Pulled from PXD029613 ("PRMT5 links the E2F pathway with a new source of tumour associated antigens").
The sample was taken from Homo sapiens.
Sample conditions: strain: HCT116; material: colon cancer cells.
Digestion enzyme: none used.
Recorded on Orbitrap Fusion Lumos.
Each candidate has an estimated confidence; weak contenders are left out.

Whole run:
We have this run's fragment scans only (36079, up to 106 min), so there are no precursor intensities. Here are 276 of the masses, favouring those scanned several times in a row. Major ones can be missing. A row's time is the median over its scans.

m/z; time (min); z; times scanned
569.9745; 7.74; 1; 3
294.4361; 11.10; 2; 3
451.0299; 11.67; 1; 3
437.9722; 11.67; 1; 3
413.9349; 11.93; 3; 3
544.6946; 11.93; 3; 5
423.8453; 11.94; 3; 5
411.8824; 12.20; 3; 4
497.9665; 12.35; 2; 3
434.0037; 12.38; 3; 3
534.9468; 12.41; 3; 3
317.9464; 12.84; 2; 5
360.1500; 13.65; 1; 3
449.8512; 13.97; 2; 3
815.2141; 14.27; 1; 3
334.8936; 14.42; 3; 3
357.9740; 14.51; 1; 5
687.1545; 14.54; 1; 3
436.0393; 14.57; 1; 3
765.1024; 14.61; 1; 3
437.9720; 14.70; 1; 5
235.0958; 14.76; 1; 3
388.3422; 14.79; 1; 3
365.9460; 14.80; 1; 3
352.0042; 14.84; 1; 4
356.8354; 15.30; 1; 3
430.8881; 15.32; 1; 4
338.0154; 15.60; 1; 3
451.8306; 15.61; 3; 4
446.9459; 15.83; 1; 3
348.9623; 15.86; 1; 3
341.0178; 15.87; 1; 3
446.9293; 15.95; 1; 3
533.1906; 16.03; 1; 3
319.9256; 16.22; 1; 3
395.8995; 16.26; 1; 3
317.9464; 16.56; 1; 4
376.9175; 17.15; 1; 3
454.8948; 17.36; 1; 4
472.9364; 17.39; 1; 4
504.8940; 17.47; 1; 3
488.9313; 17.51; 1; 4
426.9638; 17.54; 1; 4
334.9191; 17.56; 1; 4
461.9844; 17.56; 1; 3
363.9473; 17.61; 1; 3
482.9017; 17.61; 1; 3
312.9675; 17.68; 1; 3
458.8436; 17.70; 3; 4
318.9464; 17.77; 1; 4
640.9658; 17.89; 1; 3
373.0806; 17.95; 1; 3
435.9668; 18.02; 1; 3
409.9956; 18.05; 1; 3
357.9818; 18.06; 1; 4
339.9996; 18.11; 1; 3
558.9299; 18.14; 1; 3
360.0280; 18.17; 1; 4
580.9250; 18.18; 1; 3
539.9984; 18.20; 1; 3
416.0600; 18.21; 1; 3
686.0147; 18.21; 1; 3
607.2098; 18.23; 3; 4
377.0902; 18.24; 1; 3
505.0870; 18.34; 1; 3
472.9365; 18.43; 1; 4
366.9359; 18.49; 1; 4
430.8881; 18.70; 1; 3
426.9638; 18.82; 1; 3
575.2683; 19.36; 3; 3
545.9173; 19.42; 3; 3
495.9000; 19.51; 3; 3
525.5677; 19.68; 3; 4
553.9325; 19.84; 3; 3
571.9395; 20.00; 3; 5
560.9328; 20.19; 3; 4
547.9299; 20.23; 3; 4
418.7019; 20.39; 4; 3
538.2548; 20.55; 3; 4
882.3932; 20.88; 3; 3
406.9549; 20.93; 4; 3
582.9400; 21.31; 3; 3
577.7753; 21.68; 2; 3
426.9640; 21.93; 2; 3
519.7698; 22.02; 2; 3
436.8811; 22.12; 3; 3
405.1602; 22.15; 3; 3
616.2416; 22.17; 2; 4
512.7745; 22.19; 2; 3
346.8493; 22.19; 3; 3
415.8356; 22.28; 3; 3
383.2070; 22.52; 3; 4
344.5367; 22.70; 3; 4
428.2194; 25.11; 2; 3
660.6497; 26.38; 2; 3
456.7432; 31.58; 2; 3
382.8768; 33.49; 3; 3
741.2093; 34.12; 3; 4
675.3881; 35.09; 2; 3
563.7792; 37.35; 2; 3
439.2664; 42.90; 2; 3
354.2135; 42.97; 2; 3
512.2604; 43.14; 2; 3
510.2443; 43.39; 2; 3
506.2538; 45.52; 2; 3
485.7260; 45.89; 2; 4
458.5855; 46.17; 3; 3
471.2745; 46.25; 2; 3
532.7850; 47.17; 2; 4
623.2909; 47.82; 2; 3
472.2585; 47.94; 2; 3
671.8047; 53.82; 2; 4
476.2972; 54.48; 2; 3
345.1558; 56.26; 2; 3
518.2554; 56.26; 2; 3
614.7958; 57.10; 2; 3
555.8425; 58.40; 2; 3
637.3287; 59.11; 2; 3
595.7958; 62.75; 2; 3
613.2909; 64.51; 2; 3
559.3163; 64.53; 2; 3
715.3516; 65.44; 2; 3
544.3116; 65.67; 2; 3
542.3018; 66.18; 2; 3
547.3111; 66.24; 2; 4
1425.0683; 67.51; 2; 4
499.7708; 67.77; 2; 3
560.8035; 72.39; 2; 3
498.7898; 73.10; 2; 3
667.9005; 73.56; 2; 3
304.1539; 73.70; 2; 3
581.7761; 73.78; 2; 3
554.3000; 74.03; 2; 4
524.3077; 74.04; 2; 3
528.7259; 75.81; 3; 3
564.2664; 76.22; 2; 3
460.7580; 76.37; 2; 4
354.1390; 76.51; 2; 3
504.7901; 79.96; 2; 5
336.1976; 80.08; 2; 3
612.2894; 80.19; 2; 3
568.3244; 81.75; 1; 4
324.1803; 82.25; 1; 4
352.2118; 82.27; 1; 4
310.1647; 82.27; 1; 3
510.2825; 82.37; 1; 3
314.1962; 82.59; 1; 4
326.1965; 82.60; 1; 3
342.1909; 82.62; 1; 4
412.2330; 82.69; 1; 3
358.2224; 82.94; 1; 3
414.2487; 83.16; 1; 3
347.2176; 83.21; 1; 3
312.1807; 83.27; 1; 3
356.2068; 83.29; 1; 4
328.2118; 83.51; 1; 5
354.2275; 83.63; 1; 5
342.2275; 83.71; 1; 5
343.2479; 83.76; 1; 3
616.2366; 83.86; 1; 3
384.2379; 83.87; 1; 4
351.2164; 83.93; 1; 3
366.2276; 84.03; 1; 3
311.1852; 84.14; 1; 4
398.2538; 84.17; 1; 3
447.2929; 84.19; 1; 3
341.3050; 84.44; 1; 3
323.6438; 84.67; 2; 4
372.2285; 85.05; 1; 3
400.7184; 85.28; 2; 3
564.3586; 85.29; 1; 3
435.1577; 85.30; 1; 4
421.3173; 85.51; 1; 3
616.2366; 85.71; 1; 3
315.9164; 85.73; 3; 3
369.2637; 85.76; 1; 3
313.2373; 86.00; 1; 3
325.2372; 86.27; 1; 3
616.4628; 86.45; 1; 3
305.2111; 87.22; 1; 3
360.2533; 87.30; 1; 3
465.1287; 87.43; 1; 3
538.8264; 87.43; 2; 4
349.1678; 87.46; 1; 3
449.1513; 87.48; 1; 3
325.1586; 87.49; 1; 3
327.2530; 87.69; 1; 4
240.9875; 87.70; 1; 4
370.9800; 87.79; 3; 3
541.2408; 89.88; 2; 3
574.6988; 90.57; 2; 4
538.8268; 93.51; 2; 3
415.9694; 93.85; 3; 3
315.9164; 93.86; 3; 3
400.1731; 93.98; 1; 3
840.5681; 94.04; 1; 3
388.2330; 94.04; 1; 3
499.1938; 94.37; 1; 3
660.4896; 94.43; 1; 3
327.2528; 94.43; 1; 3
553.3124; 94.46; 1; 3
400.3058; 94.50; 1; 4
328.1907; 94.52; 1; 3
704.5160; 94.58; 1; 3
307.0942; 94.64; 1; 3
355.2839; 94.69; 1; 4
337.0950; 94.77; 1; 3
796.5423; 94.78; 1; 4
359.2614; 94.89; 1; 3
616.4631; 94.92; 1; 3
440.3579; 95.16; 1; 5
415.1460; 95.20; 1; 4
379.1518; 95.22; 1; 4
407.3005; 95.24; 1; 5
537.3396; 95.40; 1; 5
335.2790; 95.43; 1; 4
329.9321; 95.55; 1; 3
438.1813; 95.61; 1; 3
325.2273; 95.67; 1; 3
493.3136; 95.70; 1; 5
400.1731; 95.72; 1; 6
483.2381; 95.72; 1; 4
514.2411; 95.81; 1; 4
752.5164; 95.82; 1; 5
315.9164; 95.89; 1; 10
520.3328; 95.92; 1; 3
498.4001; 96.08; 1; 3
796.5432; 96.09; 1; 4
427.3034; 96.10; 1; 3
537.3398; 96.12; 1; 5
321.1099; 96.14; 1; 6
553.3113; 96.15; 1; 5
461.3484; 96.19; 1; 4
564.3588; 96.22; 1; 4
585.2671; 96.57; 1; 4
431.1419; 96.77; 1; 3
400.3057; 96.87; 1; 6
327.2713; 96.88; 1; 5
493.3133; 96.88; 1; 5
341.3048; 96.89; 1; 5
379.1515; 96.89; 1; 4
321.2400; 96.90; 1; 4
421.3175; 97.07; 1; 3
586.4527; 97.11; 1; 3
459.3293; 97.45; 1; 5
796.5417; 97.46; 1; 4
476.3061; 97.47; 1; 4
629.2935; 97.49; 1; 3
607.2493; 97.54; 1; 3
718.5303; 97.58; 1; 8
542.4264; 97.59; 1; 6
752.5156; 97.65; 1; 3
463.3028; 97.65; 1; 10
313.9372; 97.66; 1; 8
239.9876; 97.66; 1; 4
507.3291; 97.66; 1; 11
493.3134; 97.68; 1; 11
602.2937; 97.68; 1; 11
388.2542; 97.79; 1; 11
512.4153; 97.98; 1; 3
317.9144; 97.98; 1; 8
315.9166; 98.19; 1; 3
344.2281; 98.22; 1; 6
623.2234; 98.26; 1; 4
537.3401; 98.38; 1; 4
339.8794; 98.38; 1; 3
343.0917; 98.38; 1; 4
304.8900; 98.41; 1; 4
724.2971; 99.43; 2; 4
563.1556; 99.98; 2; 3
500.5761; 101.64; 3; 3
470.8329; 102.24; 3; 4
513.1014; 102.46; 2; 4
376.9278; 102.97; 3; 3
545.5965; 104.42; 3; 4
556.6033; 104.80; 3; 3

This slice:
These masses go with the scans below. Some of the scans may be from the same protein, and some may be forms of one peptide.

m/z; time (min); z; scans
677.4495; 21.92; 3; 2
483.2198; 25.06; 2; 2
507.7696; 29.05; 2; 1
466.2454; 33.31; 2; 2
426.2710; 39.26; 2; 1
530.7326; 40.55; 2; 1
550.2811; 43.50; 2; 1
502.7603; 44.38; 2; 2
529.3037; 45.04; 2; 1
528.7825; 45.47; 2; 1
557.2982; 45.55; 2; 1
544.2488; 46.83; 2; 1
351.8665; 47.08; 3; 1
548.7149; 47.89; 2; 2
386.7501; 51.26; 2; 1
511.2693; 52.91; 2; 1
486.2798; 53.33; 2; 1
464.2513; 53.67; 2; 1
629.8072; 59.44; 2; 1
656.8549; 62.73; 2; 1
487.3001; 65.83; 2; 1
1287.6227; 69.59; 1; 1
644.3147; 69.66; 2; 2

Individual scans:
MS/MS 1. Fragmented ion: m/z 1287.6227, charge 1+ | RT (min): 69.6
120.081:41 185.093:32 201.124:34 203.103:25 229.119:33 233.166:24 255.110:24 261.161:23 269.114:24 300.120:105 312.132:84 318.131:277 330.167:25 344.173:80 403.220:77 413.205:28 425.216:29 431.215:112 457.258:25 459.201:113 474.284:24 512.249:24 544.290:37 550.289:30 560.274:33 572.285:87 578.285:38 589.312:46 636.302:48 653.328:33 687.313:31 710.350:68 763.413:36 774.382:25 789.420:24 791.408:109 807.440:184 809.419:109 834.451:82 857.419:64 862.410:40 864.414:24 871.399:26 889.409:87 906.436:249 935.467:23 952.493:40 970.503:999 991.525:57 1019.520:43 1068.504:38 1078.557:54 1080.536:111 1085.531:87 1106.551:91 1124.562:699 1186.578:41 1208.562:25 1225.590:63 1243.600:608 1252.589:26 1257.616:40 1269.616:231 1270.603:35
Putative IDs:
1. TTDLFGRDLSY (confidence 0.99)
Protein: Heterogeneous nuclear ribonucleoprotein F (HNRNPF, P52597)
Peaks accounted for: 120.081 immonium F | 201.124 int. LS | 203.103 b2 | 229.119 int. DL | 233.166 int. LF-28 | 261.161 int. LF | 269.114 y2 | 318.131 b3 | 330.167 int. TDL | 403.220 a4 | 431.215 b4 | 474.284 int. LFGR | 550.289 a5 | 560.274 b5-18 | 578.285 b5 | 636.302 y5-17 | 653.328 y5 | 710.350 y6 | 763.413 a7 | 774.382 b7-17 | 791.408 b7 | 857.419 y7 | 889.409 b8-17 | 906.436 b8 | 952.493 y8-18 | 970.503 y8 | 991.525 a9 | 1019.520 b9 | 1068.504 y9-17 | 1078.557 a10 | 1085.531 y9 | 1106.551 b10 | 1186.578 y10 | 1269.616 precursor-18 | 1270.603 precursor-17

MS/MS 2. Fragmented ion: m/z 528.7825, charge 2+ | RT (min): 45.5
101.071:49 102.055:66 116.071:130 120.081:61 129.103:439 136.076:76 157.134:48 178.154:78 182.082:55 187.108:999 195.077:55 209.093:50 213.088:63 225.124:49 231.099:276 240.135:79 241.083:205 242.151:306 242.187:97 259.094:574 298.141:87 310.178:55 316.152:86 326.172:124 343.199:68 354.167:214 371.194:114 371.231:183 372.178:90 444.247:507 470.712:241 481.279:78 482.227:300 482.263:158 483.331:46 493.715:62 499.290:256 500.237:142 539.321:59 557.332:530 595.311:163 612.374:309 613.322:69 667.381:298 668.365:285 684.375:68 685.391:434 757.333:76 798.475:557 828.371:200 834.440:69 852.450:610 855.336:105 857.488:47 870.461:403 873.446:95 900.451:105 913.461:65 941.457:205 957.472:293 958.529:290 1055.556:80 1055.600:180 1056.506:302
Putative IDs:
1. EEIQIKEPA (confidence 0.99)
Protein: N-terminal kinase-like protein (SCYL1, Q96KG9)
Peaks accounted for: 101.071 immonium Q | 102.055 a1 | 187.108 y2 | 231.099 a2 | 241.083 b2-18 | 242.151 int. IQ | 242.187 int. IK | 259.094 b2 | 298.141 y3-18 | 316.152 y3 | 343.199 y6(2+) | 354.167 b3-18 | 371.194 int. EIQ | 371.231 int. IKE | 372.178 b3 | 444.247 y4 | 482.227 b4-18 | 483.331 int. IQIK | 499.290 int. QIKE | 500.237 b4 | 539.321 y5-18 | 557.332 y5 | 595.311 b5-18 | 613.322 b5 | 667.381 y6-18 | 668.365 y6-17 | 685.391 y6 | 798.475 y7 | 852.450 b7-18 | 870.461 b7

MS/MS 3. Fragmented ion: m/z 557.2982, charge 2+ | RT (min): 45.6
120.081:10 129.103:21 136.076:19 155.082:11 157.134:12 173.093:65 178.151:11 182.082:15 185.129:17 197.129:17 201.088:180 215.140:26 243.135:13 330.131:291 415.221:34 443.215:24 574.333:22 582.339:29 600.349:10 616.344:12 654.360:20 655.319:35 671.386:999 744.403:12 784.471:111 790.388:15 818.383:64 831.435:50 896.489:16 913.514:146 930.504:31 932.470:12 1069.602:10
Putative IDs:
1. AEEIPSRIQA (confidence 0.99)
Protein: Bromodomain adjacent to zinc finger domain protein 2A (BAZ2A, Q9UIF9)
Peaks accounted for: 173.093 a2 | 201.088 b2 | 215.140 int. EI-28 | 243.135 int. EI | 330.131 b3 | 415.221 a4 | 443.215 b4 | 574.333 y5 | 582.339 int. PSRIQ | 654.360 y6-17 | 671.386 y6 | 784.471 y7 | 896.489 b8 | 913.514 y8

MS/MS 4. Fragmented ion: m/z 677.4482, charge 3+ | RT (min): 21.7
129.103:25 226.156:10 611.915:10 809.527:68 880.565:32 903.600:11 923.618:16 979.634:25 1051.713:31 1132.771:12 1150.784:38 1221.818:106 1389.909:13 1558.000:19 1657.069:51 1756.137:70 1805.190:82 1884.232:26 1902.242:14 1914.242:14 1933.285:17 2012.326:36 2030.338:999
Putative IDs:
1. PKGKKAKGKKVAPAPAVVKK (confidence 0.99)
Protein: Large ribosomal subunit protein eL8 (RPL7A, P62424)
Peaks accounted for: 129.103 y1-18 | 226.156 b2 | 809.527 y8 | 880.565 y9 | 923.618 b9 | 979.634 y10 | 1051.713 b10 | 1132.771 b11-18 | 1150.784 b11 | 1221.818 b12 | 1389.909 b14 | 1558.000 b16 | 1657.069 b17 | 1756.137 b18 | 1805.190 y18 | 1884.232 b19 | 1933.285 y19 | 2030.338 precursor

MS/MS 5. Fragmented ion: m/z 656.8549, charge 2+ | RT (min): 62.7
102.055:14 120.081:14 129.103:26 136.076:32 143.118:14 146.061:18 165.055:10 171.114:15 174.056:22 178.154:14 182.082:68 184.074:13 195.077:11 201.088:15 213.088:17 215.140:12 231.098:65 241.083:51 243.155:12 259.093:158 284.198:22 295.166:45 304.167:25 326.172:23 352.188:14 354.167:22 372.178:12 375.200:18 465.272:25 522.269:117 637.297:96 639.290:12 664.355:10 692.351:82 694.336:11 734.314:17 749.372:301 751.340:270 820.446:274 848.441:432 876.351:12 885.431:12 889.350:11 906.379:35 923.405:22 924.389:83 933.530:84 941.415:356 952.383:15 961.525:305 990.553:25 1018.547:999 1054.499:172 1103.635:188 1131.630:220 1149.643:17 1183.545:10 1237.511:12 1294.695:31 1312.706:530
Putative IDs:
1. (-17.03)-QTVRSHGVLGLY (confidence 0.99)
Protein: Tricarboxylate transport protein, mitochondrial (SLC25A1, P53007)
Peaks accounted for: 136.076 immonium Y | 143.118 int. LG-28 | 171.114 int. LG | 182.082 y1 | 195.077 b2-18 | 213.088 b2 | 284.198 int. LGL | 295.166 y2 | 352.188 y3 | 465.272 y4 | 664.355 a6 | 692.351 b6 | 749.372 b7 | 820.446 a8 | 848.441 b8 | 933.530 a9 | 961.525 b9 | 990.553 a10 | 1018.547 b10 | 1103.635 a11 | 1131.630 b11 | 1312.706 precursor

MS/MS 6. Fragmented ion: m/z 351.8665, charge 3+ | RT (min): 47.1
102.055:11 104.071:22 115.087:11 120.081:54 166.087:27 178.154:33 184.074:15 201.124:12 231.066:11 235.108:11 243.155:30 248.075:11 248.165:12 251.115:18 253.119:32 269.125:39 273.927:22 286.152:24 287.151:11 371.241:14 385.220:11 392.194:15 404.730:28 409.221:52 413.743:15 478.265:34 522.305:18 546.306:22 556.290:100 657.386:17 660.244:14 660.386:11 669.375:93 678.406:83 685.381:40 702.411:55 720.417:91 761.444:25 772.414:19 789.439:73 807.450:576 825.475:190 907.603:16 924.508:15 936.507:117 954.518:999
Putative IDs:
1. VERIFRSF (confidence 0.99)
Protein: NGFI-A-binding protein 2 (NAB2, Q15742)
Peaks accounted for: 102.055 immonium E | 120.081 immonium F | 166.087 y1 | 201.124 a2 | 235.108 y2-18 | 253.119 y2 | 286.152 int. ER | 385.220 b3 | 392.194 y3-17 | 404.730 y6-17(2+) | 409.221 y3 | 546.306 int. ERIF | 556.290 y4 | 669.375 y5 | 825.475 y6 | 936.507 y7-18 | 954.518 y7

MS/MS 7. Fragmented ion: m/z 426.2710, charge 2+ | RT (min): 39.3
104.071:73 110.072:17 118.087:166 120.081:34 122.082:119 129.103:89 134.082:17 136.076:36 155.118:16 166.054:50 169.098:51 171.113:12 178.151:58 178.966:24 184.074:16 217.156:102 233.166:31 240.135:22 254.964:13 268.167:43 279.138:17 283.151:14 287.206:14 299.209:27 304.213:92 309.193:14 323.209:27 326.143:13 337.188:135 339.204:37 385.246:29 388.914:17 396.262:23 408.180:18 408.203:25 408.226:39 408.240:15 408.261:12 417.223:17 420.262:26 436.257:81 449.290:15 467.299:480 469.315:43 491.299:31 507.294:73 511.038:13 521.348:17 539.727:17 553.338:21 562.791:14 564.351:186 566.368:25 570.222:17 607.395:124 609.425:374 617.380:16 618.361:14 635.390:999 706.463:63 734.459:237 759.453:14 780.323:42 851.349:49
Putative IDs:
1. KVAPAPAVV (confidence 0.99)
Protein: Large ribosomal subunit protein eL8 (RPL7A, P62424)
Peaks accounted for: 118.087 y1 | 169.098 int. AP | 171.113 int. VA | 217.156 y2 | 240.135 int. APA | 268.167 int. VAP | 299.209 b3 | 309.193 b7-18(2+) | 337.188 int. APAP | 339.204 int. VAPA | 385.246 y4 | 396.262 b4 | 436.257 int. PAPAV | 449.290 b5-18 | 467.299 b5 | 553.338 y6 | 564.351 b6 | 607.395 a7 | 617.380 b7-18 | 618.361 b7-17 | 635.390 b7 | 706.463 a8 | 734.459 b8

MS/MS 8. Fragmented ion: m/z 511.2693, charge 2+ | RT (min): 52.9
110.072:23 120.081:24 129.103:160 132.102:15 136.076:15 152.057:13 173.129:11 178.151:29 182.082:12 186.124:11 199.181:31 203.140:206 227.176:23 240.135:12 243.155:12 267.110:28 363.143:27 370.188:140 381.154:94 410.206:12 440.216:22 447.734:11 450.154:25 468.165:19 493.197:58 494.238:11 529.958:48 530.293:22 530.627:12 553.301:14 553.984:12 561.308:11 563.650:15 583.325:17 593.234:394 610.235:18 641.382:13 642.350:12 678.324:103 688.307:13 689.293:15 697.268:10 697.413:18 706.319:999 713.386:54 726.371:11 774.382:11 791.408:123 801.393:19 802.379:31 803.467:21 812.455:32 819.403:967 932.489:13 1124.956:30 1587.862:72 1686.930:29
Putative IDs:
1. HENPDIIIA (confidence 0.98)
Protein: ATP-dependent RNA helicase DDX54 (DDX54, Q8TDD1)
Peaks accounted for: 110.072 immonium H | 199.181 int. II-28 | 203.140 y2 | 227.176 int. II | 267.110 b2 | 363.143 b3-18 | 381.154 b3 | 410.206 b7(2+) | 440.216 int. NPDI | 593.234 b5 | 678.324 a6 | 688.307 b6-18 | 689.293 b6-17 | 706.319 b6 | 791.408 a7 | 801.393 b7-18 | 802.379 b7-17 | 819.403 b7 | 932.489 b8

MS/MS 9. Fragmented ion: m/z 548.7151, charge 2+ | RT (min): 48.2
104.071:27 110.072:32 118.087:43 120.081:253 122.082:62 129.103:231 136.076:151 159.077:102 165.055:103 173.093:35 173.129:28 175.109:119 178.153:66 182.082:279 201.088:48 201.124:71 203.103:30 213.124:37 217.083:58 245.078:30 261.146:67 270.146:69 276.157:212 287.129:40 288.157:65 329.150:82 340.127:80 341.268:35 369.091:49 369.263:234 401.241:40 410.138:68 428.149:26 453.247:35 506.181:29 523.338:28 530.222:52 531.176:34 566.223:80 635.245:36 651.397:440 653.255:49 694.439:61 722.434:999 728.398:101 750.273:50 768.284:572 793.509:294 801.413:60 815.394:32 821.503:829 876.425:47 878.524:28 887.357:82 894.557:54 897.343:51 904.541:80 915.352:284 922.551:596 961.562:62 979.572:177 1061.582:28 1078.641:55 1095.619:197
Putative IDs:
1. HSDPESDFY (confidence 0.99)
Protein: STAGA complex 65 subunit gamma (SUPT7L, O94864)
Peaks accounted for: 110.072 immonium H | 120.081 immonium F | 136.076 immonium Y | 182.082 y1 | 329.150 y2 | 340.127 b3 | 566.223 b5 | 635.245 b6-18 | 653.255 b6 | 750.273 b7-18 | 768.284 b7 | 887.357 a8 | 897.343 b8-18 | 915.352 b8
Further peaks fit a co-eluting peptide: RVLPGQAVTGV (2+), giving 118.087 y1 | 175.109 y2 | 276.157 y3 | 369.263 b3 | 523.338 b5 | 651.397 b6 | 722.434 b7 | 728.398 y8 | 821.503 b8 | 922.551 b9 | 979.572 b10

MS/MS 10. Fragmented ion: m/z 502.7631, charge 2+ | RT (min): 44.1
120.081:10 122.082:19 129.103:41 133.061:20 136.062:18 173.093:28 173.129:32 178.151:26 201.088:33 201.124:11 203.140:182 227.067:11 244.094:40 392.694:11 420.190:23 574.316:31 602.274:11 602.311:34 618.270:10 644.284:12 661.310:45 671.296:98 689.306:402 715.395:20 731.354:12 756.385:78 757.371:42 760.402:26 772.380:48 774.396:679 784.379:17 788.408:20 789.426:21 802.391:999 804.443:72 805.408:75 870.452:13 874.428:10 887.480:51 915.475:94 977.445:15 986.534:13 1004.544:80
Putative IDs:
1. AEMRNSILA (confidence 0.99)
Protein: Programmed cell death protein 5 (PDCD5, O14737)
Peaks accounted for: 173.093 a2 | 173.129 int. SI-28 | 201.088 b2 | 201.124 int. SI | 203.140 y2 | 392.694 b7-18(2+) | 602.274 b5 | 661.310 a6 | 671.296 b6-18 | 689.306 b6 | 774.396 a7 | 784.379 b7-18 | 802.391 b7 | 804.443 y7 | 887.480 a8 | 915.475 b8

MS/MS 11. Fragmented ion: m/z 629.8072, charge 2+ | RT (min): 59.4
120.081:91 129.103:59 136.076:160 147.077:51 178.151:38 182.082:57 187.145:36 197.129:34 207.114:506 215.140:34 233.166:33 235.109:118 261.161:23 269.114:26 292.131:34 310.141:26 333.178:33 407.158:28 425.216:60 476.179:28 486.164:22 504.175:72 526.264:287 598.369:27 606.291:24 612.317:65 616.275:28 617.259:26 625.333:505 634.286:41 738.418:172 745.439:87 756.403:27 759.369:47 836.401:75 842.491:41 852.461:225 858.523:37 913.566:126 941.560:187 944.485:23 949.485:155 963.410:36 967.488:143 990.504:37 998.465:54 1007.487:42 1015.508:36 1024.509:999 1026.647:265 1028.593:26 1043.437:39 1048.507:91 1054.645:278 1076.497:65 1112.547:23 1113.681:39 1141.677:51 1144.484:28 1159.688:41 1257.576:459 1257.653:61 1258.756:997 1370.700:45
Putative IDs:
1. SFGDNLVTRSY (confidence 0.99)
Protein: Prelamin-A/C (LMNA, P02545)
Peaks accounted for: 120.081 immonium F | 136.076 immonium Y | 182.082 y1 | 207.114 a2 | 235.109 b2 | 269.114 y2 | 292.131 b3 | 407.158 b4 | 425.216 y3 | 504.175 b5-17 | 526.264 y4 | 606.291 a6 | 616.275 b6-18 | 617.259 b6-17 | 625.333 y5 | 634.286 b6 | 738.418 y6 | 852.461 y7 | 949.485 y8-18 | 967.488 y8 | 990.504 b9 | 1007.487 y9-17 | 1024.509 y9

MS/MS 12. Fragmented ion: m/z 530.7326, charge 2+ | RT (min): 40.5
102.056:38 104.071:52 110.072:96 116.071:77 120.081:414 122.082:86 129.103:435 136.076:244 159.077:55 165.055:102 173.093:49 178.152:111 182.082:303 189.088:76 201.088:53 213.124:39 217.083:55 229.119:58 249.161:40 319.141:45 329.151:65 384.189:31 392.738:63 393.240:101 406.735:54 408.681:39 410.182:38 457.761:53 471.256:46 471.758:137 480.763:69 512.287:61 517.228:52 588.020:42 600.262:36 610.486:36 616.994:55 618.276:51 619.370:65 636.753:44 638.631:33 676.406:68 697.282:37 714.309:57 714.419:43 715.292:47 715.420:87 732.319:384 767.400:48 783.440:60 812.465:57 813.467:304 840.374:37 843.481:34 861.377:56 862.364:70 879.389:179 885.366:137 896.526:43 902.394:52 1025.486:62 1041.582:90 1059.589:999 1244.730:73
Putative IDs:
1. GTDKDTNFY (confidence 0.99)
Protein: Mucin-3A (MUC3A, Q02505)
Peaks accounted for: 120.081 immonium F | 136.076 immonium Y | 159.077 b2 | 182.082 y1 | 329.151 y2 | 384.189 b4-18 | 517.228 b5 | 600.262 b6-18 | 618.276 b6 | 714.309 b7-18 | 715.292 b7-17 | 732.319 b7 | 861.377 b8-18 | 862.364 b8-17 | 879.389 b8 | 885.366 y7-17 | 902.394 y7

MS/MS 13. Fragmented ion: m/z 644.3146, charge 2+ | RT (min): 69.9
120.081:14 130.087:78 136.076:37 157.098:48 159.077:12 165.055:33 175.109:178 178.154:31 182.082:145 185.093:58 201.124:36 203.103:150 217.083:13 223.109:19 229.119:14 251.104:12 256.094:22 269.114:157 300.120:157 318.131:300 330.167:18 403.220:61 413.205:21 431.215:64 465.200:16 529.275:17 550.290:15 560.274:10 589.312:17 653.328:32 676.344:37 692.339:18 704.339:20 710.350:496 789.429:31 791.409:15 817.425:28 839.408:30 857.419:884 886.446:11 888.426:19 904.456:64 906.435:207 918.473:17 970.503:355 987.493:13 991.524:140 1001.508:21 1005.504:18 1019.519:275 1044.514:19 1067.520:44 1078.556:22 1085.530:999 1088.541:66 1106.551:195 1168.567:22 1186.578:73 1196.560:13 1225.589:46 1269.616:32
Same neutral mass as scan 1, in a different charge state and at about the same time. The peaks in common include scan 1's b10, y2, y5, y6, y7, y8, y9 and y10.
Putative IDs:
1. TTDLFGRDLSY (confidence 0.99)
Protein: Heterogeneous nuclear ribonucleoprotein F (HNRNPF, P52597)
Peaks accounted for: 120.081 immonium F | 136.076 immonium Y | 175.109 a2 | 182.082 y1 | 185.093 b2-18 | 201.124 int. LS | 203.103 b2 | 217.083 int. TD | 229.119 int. DL | 251.104 y2-18 | 269.114 y2 | 300.120 b3-18 | 318.131 b3 | 330.167 int. TDL | 403.220 a4 | 413.205 b4-18 | 431.215 b4 | 560.274 b5-18 | 653.328 y5 | 692.339 y6-18 | 710.350 y6 | 791.409 b7 | 839.408 y7-18 | 857.419 y7 | 888.426 b8-18 | 906.435 b8 | 970.503 y8 | 991.524 a9 | 1001.508 b9-18 | 1019.519 b9 | 1067.520 y9-18 | 1078.556 a10 | 1085.530 y9 | 1088.541 b10-18 | 1106.551 b10 | 1168.567 y10-18 | 1186.578 y10

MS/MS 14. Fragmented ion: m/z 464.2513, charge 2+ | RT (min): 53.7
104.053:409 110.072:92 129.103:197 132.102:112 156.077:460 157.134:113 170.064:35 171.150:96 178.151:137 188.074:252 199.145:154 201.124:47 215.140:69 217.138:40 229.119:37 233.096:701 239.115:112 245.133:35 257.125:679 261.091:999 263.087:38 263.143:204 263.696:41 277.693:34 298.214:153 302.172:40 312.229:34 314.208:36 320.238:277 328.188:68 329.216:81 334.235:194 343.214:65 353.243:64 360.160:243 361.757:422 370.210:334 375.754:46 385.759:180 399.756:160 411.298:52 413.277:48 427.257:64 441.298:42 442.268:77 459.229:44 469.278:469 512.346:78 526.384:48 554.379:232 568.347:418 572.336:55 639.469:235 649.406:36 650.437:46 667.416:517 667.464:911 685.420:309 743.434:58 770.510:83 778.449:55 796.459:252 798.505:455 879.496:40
Putative IDs:
1. MEVVVITH (confidence 0.99)
Protein: Transformation/transcription domain-associated protein (TRRAP, Q9Y4A5)
Peaks accounted for: 104.053 immonium M | 110.072 immonium H | 156.077 y1 | 171.150 int. VV-28 | 199.145 int. VV | 201.124 int. EV-28 | 215.140 int. IT | 229.119 int. EV | 233.096 a2 | 239.115 y2-18 | 257.125 y2 | 261.091 b2 | 298.214 int. VVV | 312.229 int. VVI | 314.208 int. VIT | 328.188 int. EVV | 360.160 b3 | 370.210 y3 | 411.298 int. VVVI | 413.277 int. VVIT | 427.257 int. EVVV | 459.229 b4 | 469.278 y4 | 568.347 y5 | 649.406 y6-18 | 667.416 y6 | 778.449 y7-18 | 796.459 y7

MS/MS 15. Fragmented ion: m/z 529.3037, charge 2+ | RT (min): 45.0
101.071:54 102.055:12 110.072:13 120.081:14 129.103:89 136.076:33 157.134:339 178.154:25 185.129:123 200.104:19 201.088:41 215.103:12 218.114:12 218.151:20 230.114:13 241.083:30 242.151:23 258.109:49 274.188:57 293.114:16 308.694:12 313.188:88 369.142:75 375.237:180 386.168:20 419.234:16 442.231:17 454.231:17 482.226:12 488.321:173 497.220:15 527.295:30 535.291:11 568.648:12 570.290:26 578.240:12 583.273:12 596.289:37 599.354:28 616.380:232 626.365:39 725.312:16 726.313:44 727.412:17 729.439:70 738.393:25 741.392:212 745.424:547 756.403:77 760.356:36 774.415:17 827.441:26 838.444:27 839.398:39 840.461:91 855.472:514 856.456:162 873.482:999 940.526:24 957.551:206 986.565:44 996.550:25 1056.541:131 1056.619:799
Putative IDs:
1. AIQEQITRV (confidence 0.99)
Protein: CCR4-NOT transcription complex subunit 1 (CNOT1, A5YKK6)
Peaks accounted for: 101.071 immonium Q | 102.055 immonium E | 157.134 a2 | 185.129 b2 | 230.114 int. QE-28 | 242.151 int. IQ | 258.109 int. QE | 274.188 y2 | 308.694 y5(2+) | 313.188 b3 | 375.237 y3 | 386.168 int. QEQ | 442.231 b4 | 488.321 y4 | 570.290 b5 | 599.354 y5-17 | 616.380 y5 | 727.412 y6-18 | 745.424 y6 | 855.472 y7-18 | 856.456 y7-17 | 873.482 y7 | 940.526 b8 | 986.565 y8

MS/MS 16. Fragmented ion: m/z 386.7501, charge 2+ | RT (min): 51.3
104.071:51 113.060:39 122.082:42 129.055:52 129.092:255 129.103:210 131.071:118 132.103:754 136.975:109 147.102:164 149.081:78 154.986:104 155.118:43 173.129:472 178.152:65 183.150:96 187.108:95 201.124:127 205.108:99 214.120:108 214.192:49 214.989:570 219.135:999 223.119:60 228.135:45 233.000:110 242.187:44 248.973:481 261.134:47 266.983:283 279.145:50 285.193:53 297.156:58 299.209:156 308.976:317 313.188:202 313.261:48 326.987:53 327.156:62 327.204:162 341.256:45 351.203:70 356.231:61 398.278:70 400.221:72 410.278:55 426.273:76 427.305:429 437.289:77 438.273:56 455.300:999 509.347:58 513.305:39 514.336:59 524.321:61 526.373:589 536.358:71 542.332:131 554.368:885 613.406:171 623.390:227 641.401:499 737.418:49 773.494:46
Putative IDs:
1. KLGGVVSI (confidence 0.99)
Protein: Transformation/transcription domain-associated protein (TRRAP, Q9Y4A5)
Peaks accounted for: 132.103 y1 | 187.108 int. VS | 201.124 y2-18 | 214.120 int. GGV | 214.192 a2 | 219.135 y2 | 228.135 int. LGG | 242.187 b2 | 299.209 b3 | 313.188 int. GGVV | 327.204 int. LGGV | 356.231 b4 | 427.305 a5 | 437.289 b5-18 | 438.273 b5-17 | 455.300 b5 | 513.305 y6-18 | 526.373 a6 | 536.358 b6-18 | 554.368 b6 | 613.406 a7 | 623.390 b7-18 | 641.401 b7

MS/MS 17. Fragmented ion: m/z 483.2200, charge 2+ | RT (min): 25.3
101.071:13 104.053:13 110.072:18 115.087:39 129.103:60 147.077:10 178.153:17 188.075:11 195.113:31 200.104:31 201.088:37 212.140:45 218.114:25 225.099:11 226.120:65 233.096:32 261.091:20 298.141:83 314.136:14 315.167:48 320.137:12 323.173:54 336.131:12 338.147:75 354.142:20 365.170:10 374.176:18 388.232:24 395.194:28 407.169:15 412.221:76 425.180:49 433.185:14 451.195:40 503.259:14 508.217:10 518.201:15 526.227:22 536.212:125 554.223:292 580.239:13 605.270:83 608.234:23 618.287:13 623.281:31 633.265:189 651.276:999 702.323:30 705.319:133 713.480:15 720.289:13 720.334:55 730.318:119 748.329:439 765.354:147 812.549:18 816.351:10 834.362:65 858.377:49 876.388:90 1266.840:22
Putative IDs:
1. AEHSEPPQA (confidence 0.99)
Protein: Pancreatic progenitor cell differentiation and proliferation factor (PPDPF, Q9H3Y8)
Peaks accounted for: 101.071 immonium Q | 110.072 immonium H | 195.113 int. PP | 200.104 y2-18 | 201.088 b2 | 218.114 y2 | 225.099 int. HS | 226.120 int. PQ | 298.141 y3-17 | 314.136 int. SEP | 315.167 y3 | 320.137 b3-18 | 323.173 int. PPQ | 336.131 int. EHS-18 | 338.147 b3 | 354.142 int. EHS | 374.176 y7-18(2+) | 395.194 y4-17 | 407.169 b4-18 | 412.221 y4 | 425.180 b4 | 451.195 int. HSEP | 526.227 a5 | 536.212 b5-18 | 554.223 b5 | 623.281 a6 | 633.265 b6-18 | 651.276 b6 | 720.334 a7 | 730.318 b7-18 | 748.329 b7 | 765.354 y7 | 858.377 b8-18 | 876.388 b8

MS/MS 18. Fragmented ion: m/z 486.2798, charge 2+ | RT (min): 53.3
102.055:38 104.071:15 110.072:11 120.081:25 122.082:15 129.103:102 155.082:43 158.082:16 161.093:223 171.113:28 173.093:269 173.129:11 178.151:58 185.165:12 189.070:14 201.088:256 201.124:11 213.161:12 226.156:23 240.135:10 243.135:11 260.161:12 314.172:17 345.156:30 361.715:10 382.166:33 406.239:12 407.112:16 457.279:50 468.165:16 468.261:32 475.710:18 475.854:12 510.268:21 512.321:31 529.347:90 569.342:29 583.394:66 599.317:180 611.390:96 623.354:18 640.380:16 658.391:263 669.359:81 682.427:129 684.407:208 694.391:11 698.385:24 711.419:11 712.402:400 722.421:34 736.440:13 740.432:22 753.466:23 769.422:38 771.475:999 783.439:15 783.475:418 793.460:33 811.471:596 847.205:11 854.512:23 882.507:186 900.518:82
Putative IDs:
1. AELERIQI (confidence 0.99)
Protein: Testican-2 (SPOCK2, Q92563)
Peaks accounted for: 102.055 immonium E | 173.093 a2 | 201.088 b2 | 243.135 y2-17 | 260.161 y2 | 314.172 b3 | 512.321 y4-17 | 529.347 y4 | 599.317 b5 | 640.380 y5-18 | 658.391 y5 | 684.407 a6 | 694.391 b6-18 | 712.402 b6 | 753.466 y6-18 | 771.475 y6 | 882.507 y7-18 | 900.518 y7

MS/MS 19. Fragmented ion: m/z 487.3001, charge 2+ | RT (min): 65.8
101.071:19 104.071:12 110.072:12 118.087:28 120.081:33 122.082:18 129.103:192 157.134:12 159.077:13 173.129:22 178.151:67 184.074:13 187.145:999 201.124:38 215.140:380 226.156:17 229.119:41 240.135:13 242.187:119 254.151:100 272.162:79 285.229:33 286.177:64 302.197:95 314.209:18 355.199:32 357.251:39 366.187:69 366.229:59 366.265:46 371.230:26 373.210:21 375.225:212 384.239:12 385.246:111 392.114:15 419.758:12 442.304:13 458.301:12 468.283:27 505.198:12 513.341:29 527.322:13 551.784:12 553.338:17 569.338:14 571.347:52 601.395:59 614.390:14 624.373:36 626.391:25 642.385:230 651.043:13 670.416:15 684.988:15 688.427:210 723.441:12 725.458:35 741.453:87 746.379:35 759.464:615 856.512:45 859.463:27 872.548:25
Putative IDs:
1. TLASIIKEV (confidence 0.99)
Protein: E3 ubiquitin-protein ligase UBR4 (UBR4, Q5T4S7)
Peaks accounted for: 118.087 y1 | 159.077 int. AS | 173.129 int. SI-28 | 187.145 a2 | 201.124 int. SI | 215.140 b2 | 229.119 y2-18 | 242.187 int. IK | 254.151 int. LAS-18 | 272.162 int. LAS | 286.177 b3 | 314.209 int. SII | 355.199 b4-18 | 371.230 y7-18(2+) | 373.210 b4 | 375.225 y3 | 385.246 int. LASI | 419.758 b8-18(2+) | 442.304 int. SIIK | 468.283 b5-18 | 601.395 y5 | 670.416 y6-18 | 688.427 y6 | 741.453 y7-18 | 759.464 y7 | 856.512 b8 | 872.548 y8

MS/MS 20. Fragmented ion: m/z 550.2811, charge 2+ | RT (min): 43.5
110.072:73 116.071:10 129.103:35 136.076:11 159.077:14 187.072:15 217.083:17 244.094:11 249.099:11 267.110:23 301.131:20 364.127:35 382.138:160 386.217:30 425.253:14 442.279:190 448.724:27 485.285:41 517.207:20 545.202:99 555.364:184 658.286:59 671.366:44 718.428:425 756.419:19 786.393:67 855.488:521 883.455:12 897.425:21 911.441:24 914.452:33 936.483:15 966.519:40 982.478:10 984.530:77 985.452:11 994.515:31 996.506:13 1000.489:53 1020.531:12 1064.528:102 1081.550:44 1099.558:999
Putative IDs:
1. DEHYIPRAV (confidence 0.99)
Protein: Tubulin gamma-2 chain (TUBG2, Q9NRH3) (or a close relative)
Peaks accounted for: 110.072 immonium H | 136.076 immonium Y | 217.083 a2 | 249.099 int. EH-18 | 267.110 int. EH | 301.131 int. HY | 364.127 b3-18 | 382.138 b3 | 425.253 y4-17 | 442.279 y4 | 517.207 a4 | 545.202 b4 | 555.364 y5 | 658.286 b5 | 718.428 y6 | 855.488 y7 | 911.441 b7 | 966.519 y8-18 | 982.478 b8 | 984.530 y8 | 1099.558 precursor
Further peaks fit a co-eluting peptide: GEQDWVNRP (2+), giving 116.071 y1 | 187.072 b2 | 386.217 y3 | 485.285 y4 | 671.366 y5 | 786.393 y6 | 914.452 y7 | 985.452 b8

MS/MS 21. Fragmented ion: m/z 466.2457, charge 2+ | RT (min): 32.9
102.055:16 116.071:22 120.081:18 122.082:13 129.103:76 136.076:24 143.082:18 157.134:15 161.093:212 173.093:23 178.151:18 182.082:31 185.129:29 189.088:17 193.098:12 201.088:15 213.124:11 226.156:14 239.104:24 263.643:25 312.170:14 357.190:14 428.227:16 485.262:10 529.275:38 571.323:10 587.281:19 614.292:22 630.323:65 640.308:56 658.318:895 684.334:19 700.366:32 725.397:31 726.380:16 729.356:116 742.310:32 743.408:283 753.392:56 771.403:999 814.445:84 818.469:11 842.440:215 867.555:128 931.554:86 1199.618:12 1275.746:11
Putative IDs:
1. AERATELAA (confidence 0.99)
Protein: CXXC-type zinc finger protein 5 (CXXC5, Q7LFL8)
Peaks accounted for: 102.055 immonium E | 143.082 y2-18 | 157.134 int. LA-28 | 161.093 y2 | 173.093 a2 | 185.129 int. LA | 201.088 b2 | 357.190 b3 | 428.227 b4 | 529.275 b5 | 630.323 a6 | 640.308 b6-18 | 658.318 b6 | 743.408 a7 | 753.392 b7-18 | 771.403 b7 | 814.445 a8 | 842.440 b8

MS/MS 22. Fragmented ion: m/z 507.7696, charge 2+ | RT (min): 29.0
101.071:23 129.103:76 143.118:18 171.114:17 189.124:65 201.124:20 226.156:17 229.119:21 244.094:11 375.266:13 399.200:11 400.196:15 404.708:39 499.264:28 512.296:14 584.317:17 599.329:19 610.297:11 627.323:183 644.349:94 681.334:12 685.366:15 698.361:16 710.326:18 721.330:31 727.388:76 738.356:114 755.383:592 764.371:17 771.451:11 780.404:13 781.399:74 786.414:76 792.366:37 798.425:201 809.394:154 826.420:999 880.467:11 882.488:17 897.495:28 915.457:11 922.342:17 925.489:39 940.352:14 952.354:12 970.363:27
Putative IDs:
1. NERVQQAVA (confidence 0.99)
Protein: Pyridoxal phosphate homeostasis protein (PLPBP, O94903)
Peaks accounted for: 101.071 immonium Q | 171.114 y2-18 | 189.124 y2 | 244.094 b2 | 400.196 b3 | 404.708 b7-18(2+) | 499.264 b4 | 512.296 int. RVQQ | 599.329 a5 | 610.297 b5-17 | 627.323 b5 | 727.388 a6 | 738.356 b6-17 | 755.383 b6 | 771.451 y7 | 798.425 a7 | 809.394 b7-17 | 826.420 b7 | 882.488 y8-18 | 897.495 a8 | 925.489 b8

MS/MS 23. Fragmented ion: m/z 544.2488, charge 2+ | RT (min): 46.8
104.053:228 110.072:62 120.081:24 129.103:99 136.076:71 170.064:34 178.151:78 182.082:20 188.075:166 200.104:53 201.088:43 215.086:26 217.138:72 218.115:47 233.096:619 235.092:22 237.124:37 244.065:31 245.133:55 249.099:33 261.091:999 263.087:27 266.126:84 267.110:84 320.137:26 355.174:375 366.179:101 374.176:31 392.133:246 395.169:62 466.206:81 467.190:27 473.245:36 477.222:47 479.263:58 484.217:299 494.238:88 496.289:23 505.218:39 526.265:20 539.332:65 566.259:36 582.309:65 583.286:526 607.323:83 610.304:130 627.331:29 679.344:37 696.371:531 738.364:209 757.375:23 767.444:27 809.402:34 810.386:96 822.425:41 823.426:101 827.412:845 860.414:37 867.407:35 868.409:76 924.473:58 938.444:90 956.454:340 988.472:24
Putative IDs:
1. MEMLVEHQA (confidence 0.99)
Protein: 26S proteasome non-ATPase regulatory subunit 13 (PSMD13, Q9UNM6)
Peaks accounted for: 104.053 immonium M | 110.072 immonium H | 200.104 y2-18 | 201.088 y2-17 | 217.138 int. ML-28 | 218.115 y2 | 233.096 a2 | 245.133 int. ML | 249.099 int. EH-18 | 261.091 b2 | 266.126 int. HQ | 267.110 int. EH | 355.174 y3 | 366.179 int. VEH | 374.176 int. EML | 392.133 b3 | 395.169 int. EHQ | 466.206 y4-18 | 467.190 y4-17 | 473.245 int. EMLV | 477.222 a4 | 479.263 int. LVEH | 484.217 y4 | 494.238 int. VEHQ | 505.218 b4 | 566.259 y5-17 | 583.286 y5 | 679.344 y6-17 | 696.371 y6 | 809.402 y7-18 | 810.386 y7-17 | 827.412 y7 | 938.444 y8-18 | 956.454 y8

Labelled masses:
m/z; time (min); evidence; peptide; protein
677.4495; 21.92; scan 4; PKGKKAKGKKVAPAPAVVKK; RPL7A
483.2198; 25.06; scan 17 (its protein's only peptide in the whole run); AEHSEPPQA; PPDPF (rests on one peptide)
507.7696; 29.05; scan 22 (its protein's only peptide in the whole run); NERVQQAVA; PLPBP (rests on one peptide)
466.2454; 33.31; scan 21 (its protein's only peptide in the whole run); AERATELAA; CXXC5 (rests on one peptide)
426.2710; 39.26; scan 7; KVAPAPAVV; RPL7A
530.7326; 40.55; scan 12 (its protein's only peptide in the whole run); GTDKDTNFY; MUC3A (rests on one peptide)
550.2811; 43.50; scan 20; DEHYIPRAV; TUBG2 (or a close relative)
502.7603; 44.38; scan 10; AEMRNSILA; PDCD5
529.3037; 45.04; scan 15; AIQEQITRV; CNOT1
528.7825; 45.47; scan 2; EEIQIKEPA; SCYL1
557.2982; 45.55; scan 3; AEEIPSRIQA; BAZ2A
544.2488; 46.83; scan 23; MEMLVEHQA; PSMD13
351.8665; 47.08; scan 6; VERIFRSF; NAB2
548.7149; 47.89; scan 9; HSDPESDFY; SUPT7L
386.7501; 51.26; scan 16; KLGGVVSI; TRRAP
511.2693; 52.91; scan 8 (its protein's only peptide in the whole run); HENPDIIIA; DDX54 (rests on one peptide)
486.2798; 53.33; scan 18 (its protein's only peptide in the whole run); AELERIQI; SPOCK2 (rests on one peptide)
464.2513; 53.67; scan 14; MEVVVITH; TRRAP
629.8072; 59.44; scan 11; SFGDNLVTRSY; LMNA
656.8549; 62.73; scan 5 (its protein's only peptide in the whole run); (-17.03)-QTVRSHGVLGLY; SLC25A1 (rests on one peptide)
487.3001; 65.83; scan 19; TLASIIKEV; UBR4
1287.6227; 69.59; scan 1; TTDLFGRDLSY; HNRNPF
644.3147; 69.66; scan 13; TTDLFGRDLSY; HNRNPF

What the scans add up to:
- Scans 4 and 7: 2 peptides of Large ribosomal subunit protein eL8 (RPL7A, P62424). These scans cover residues 2-21 of its 266 residues.
- Scans 14 and 16: 2 peptides of Transformation/transcription domain-associated protein (TRRAP, Q9Y4A5). These scans cover residues 1157-1164 and 1475-1482 of its 3859 residues.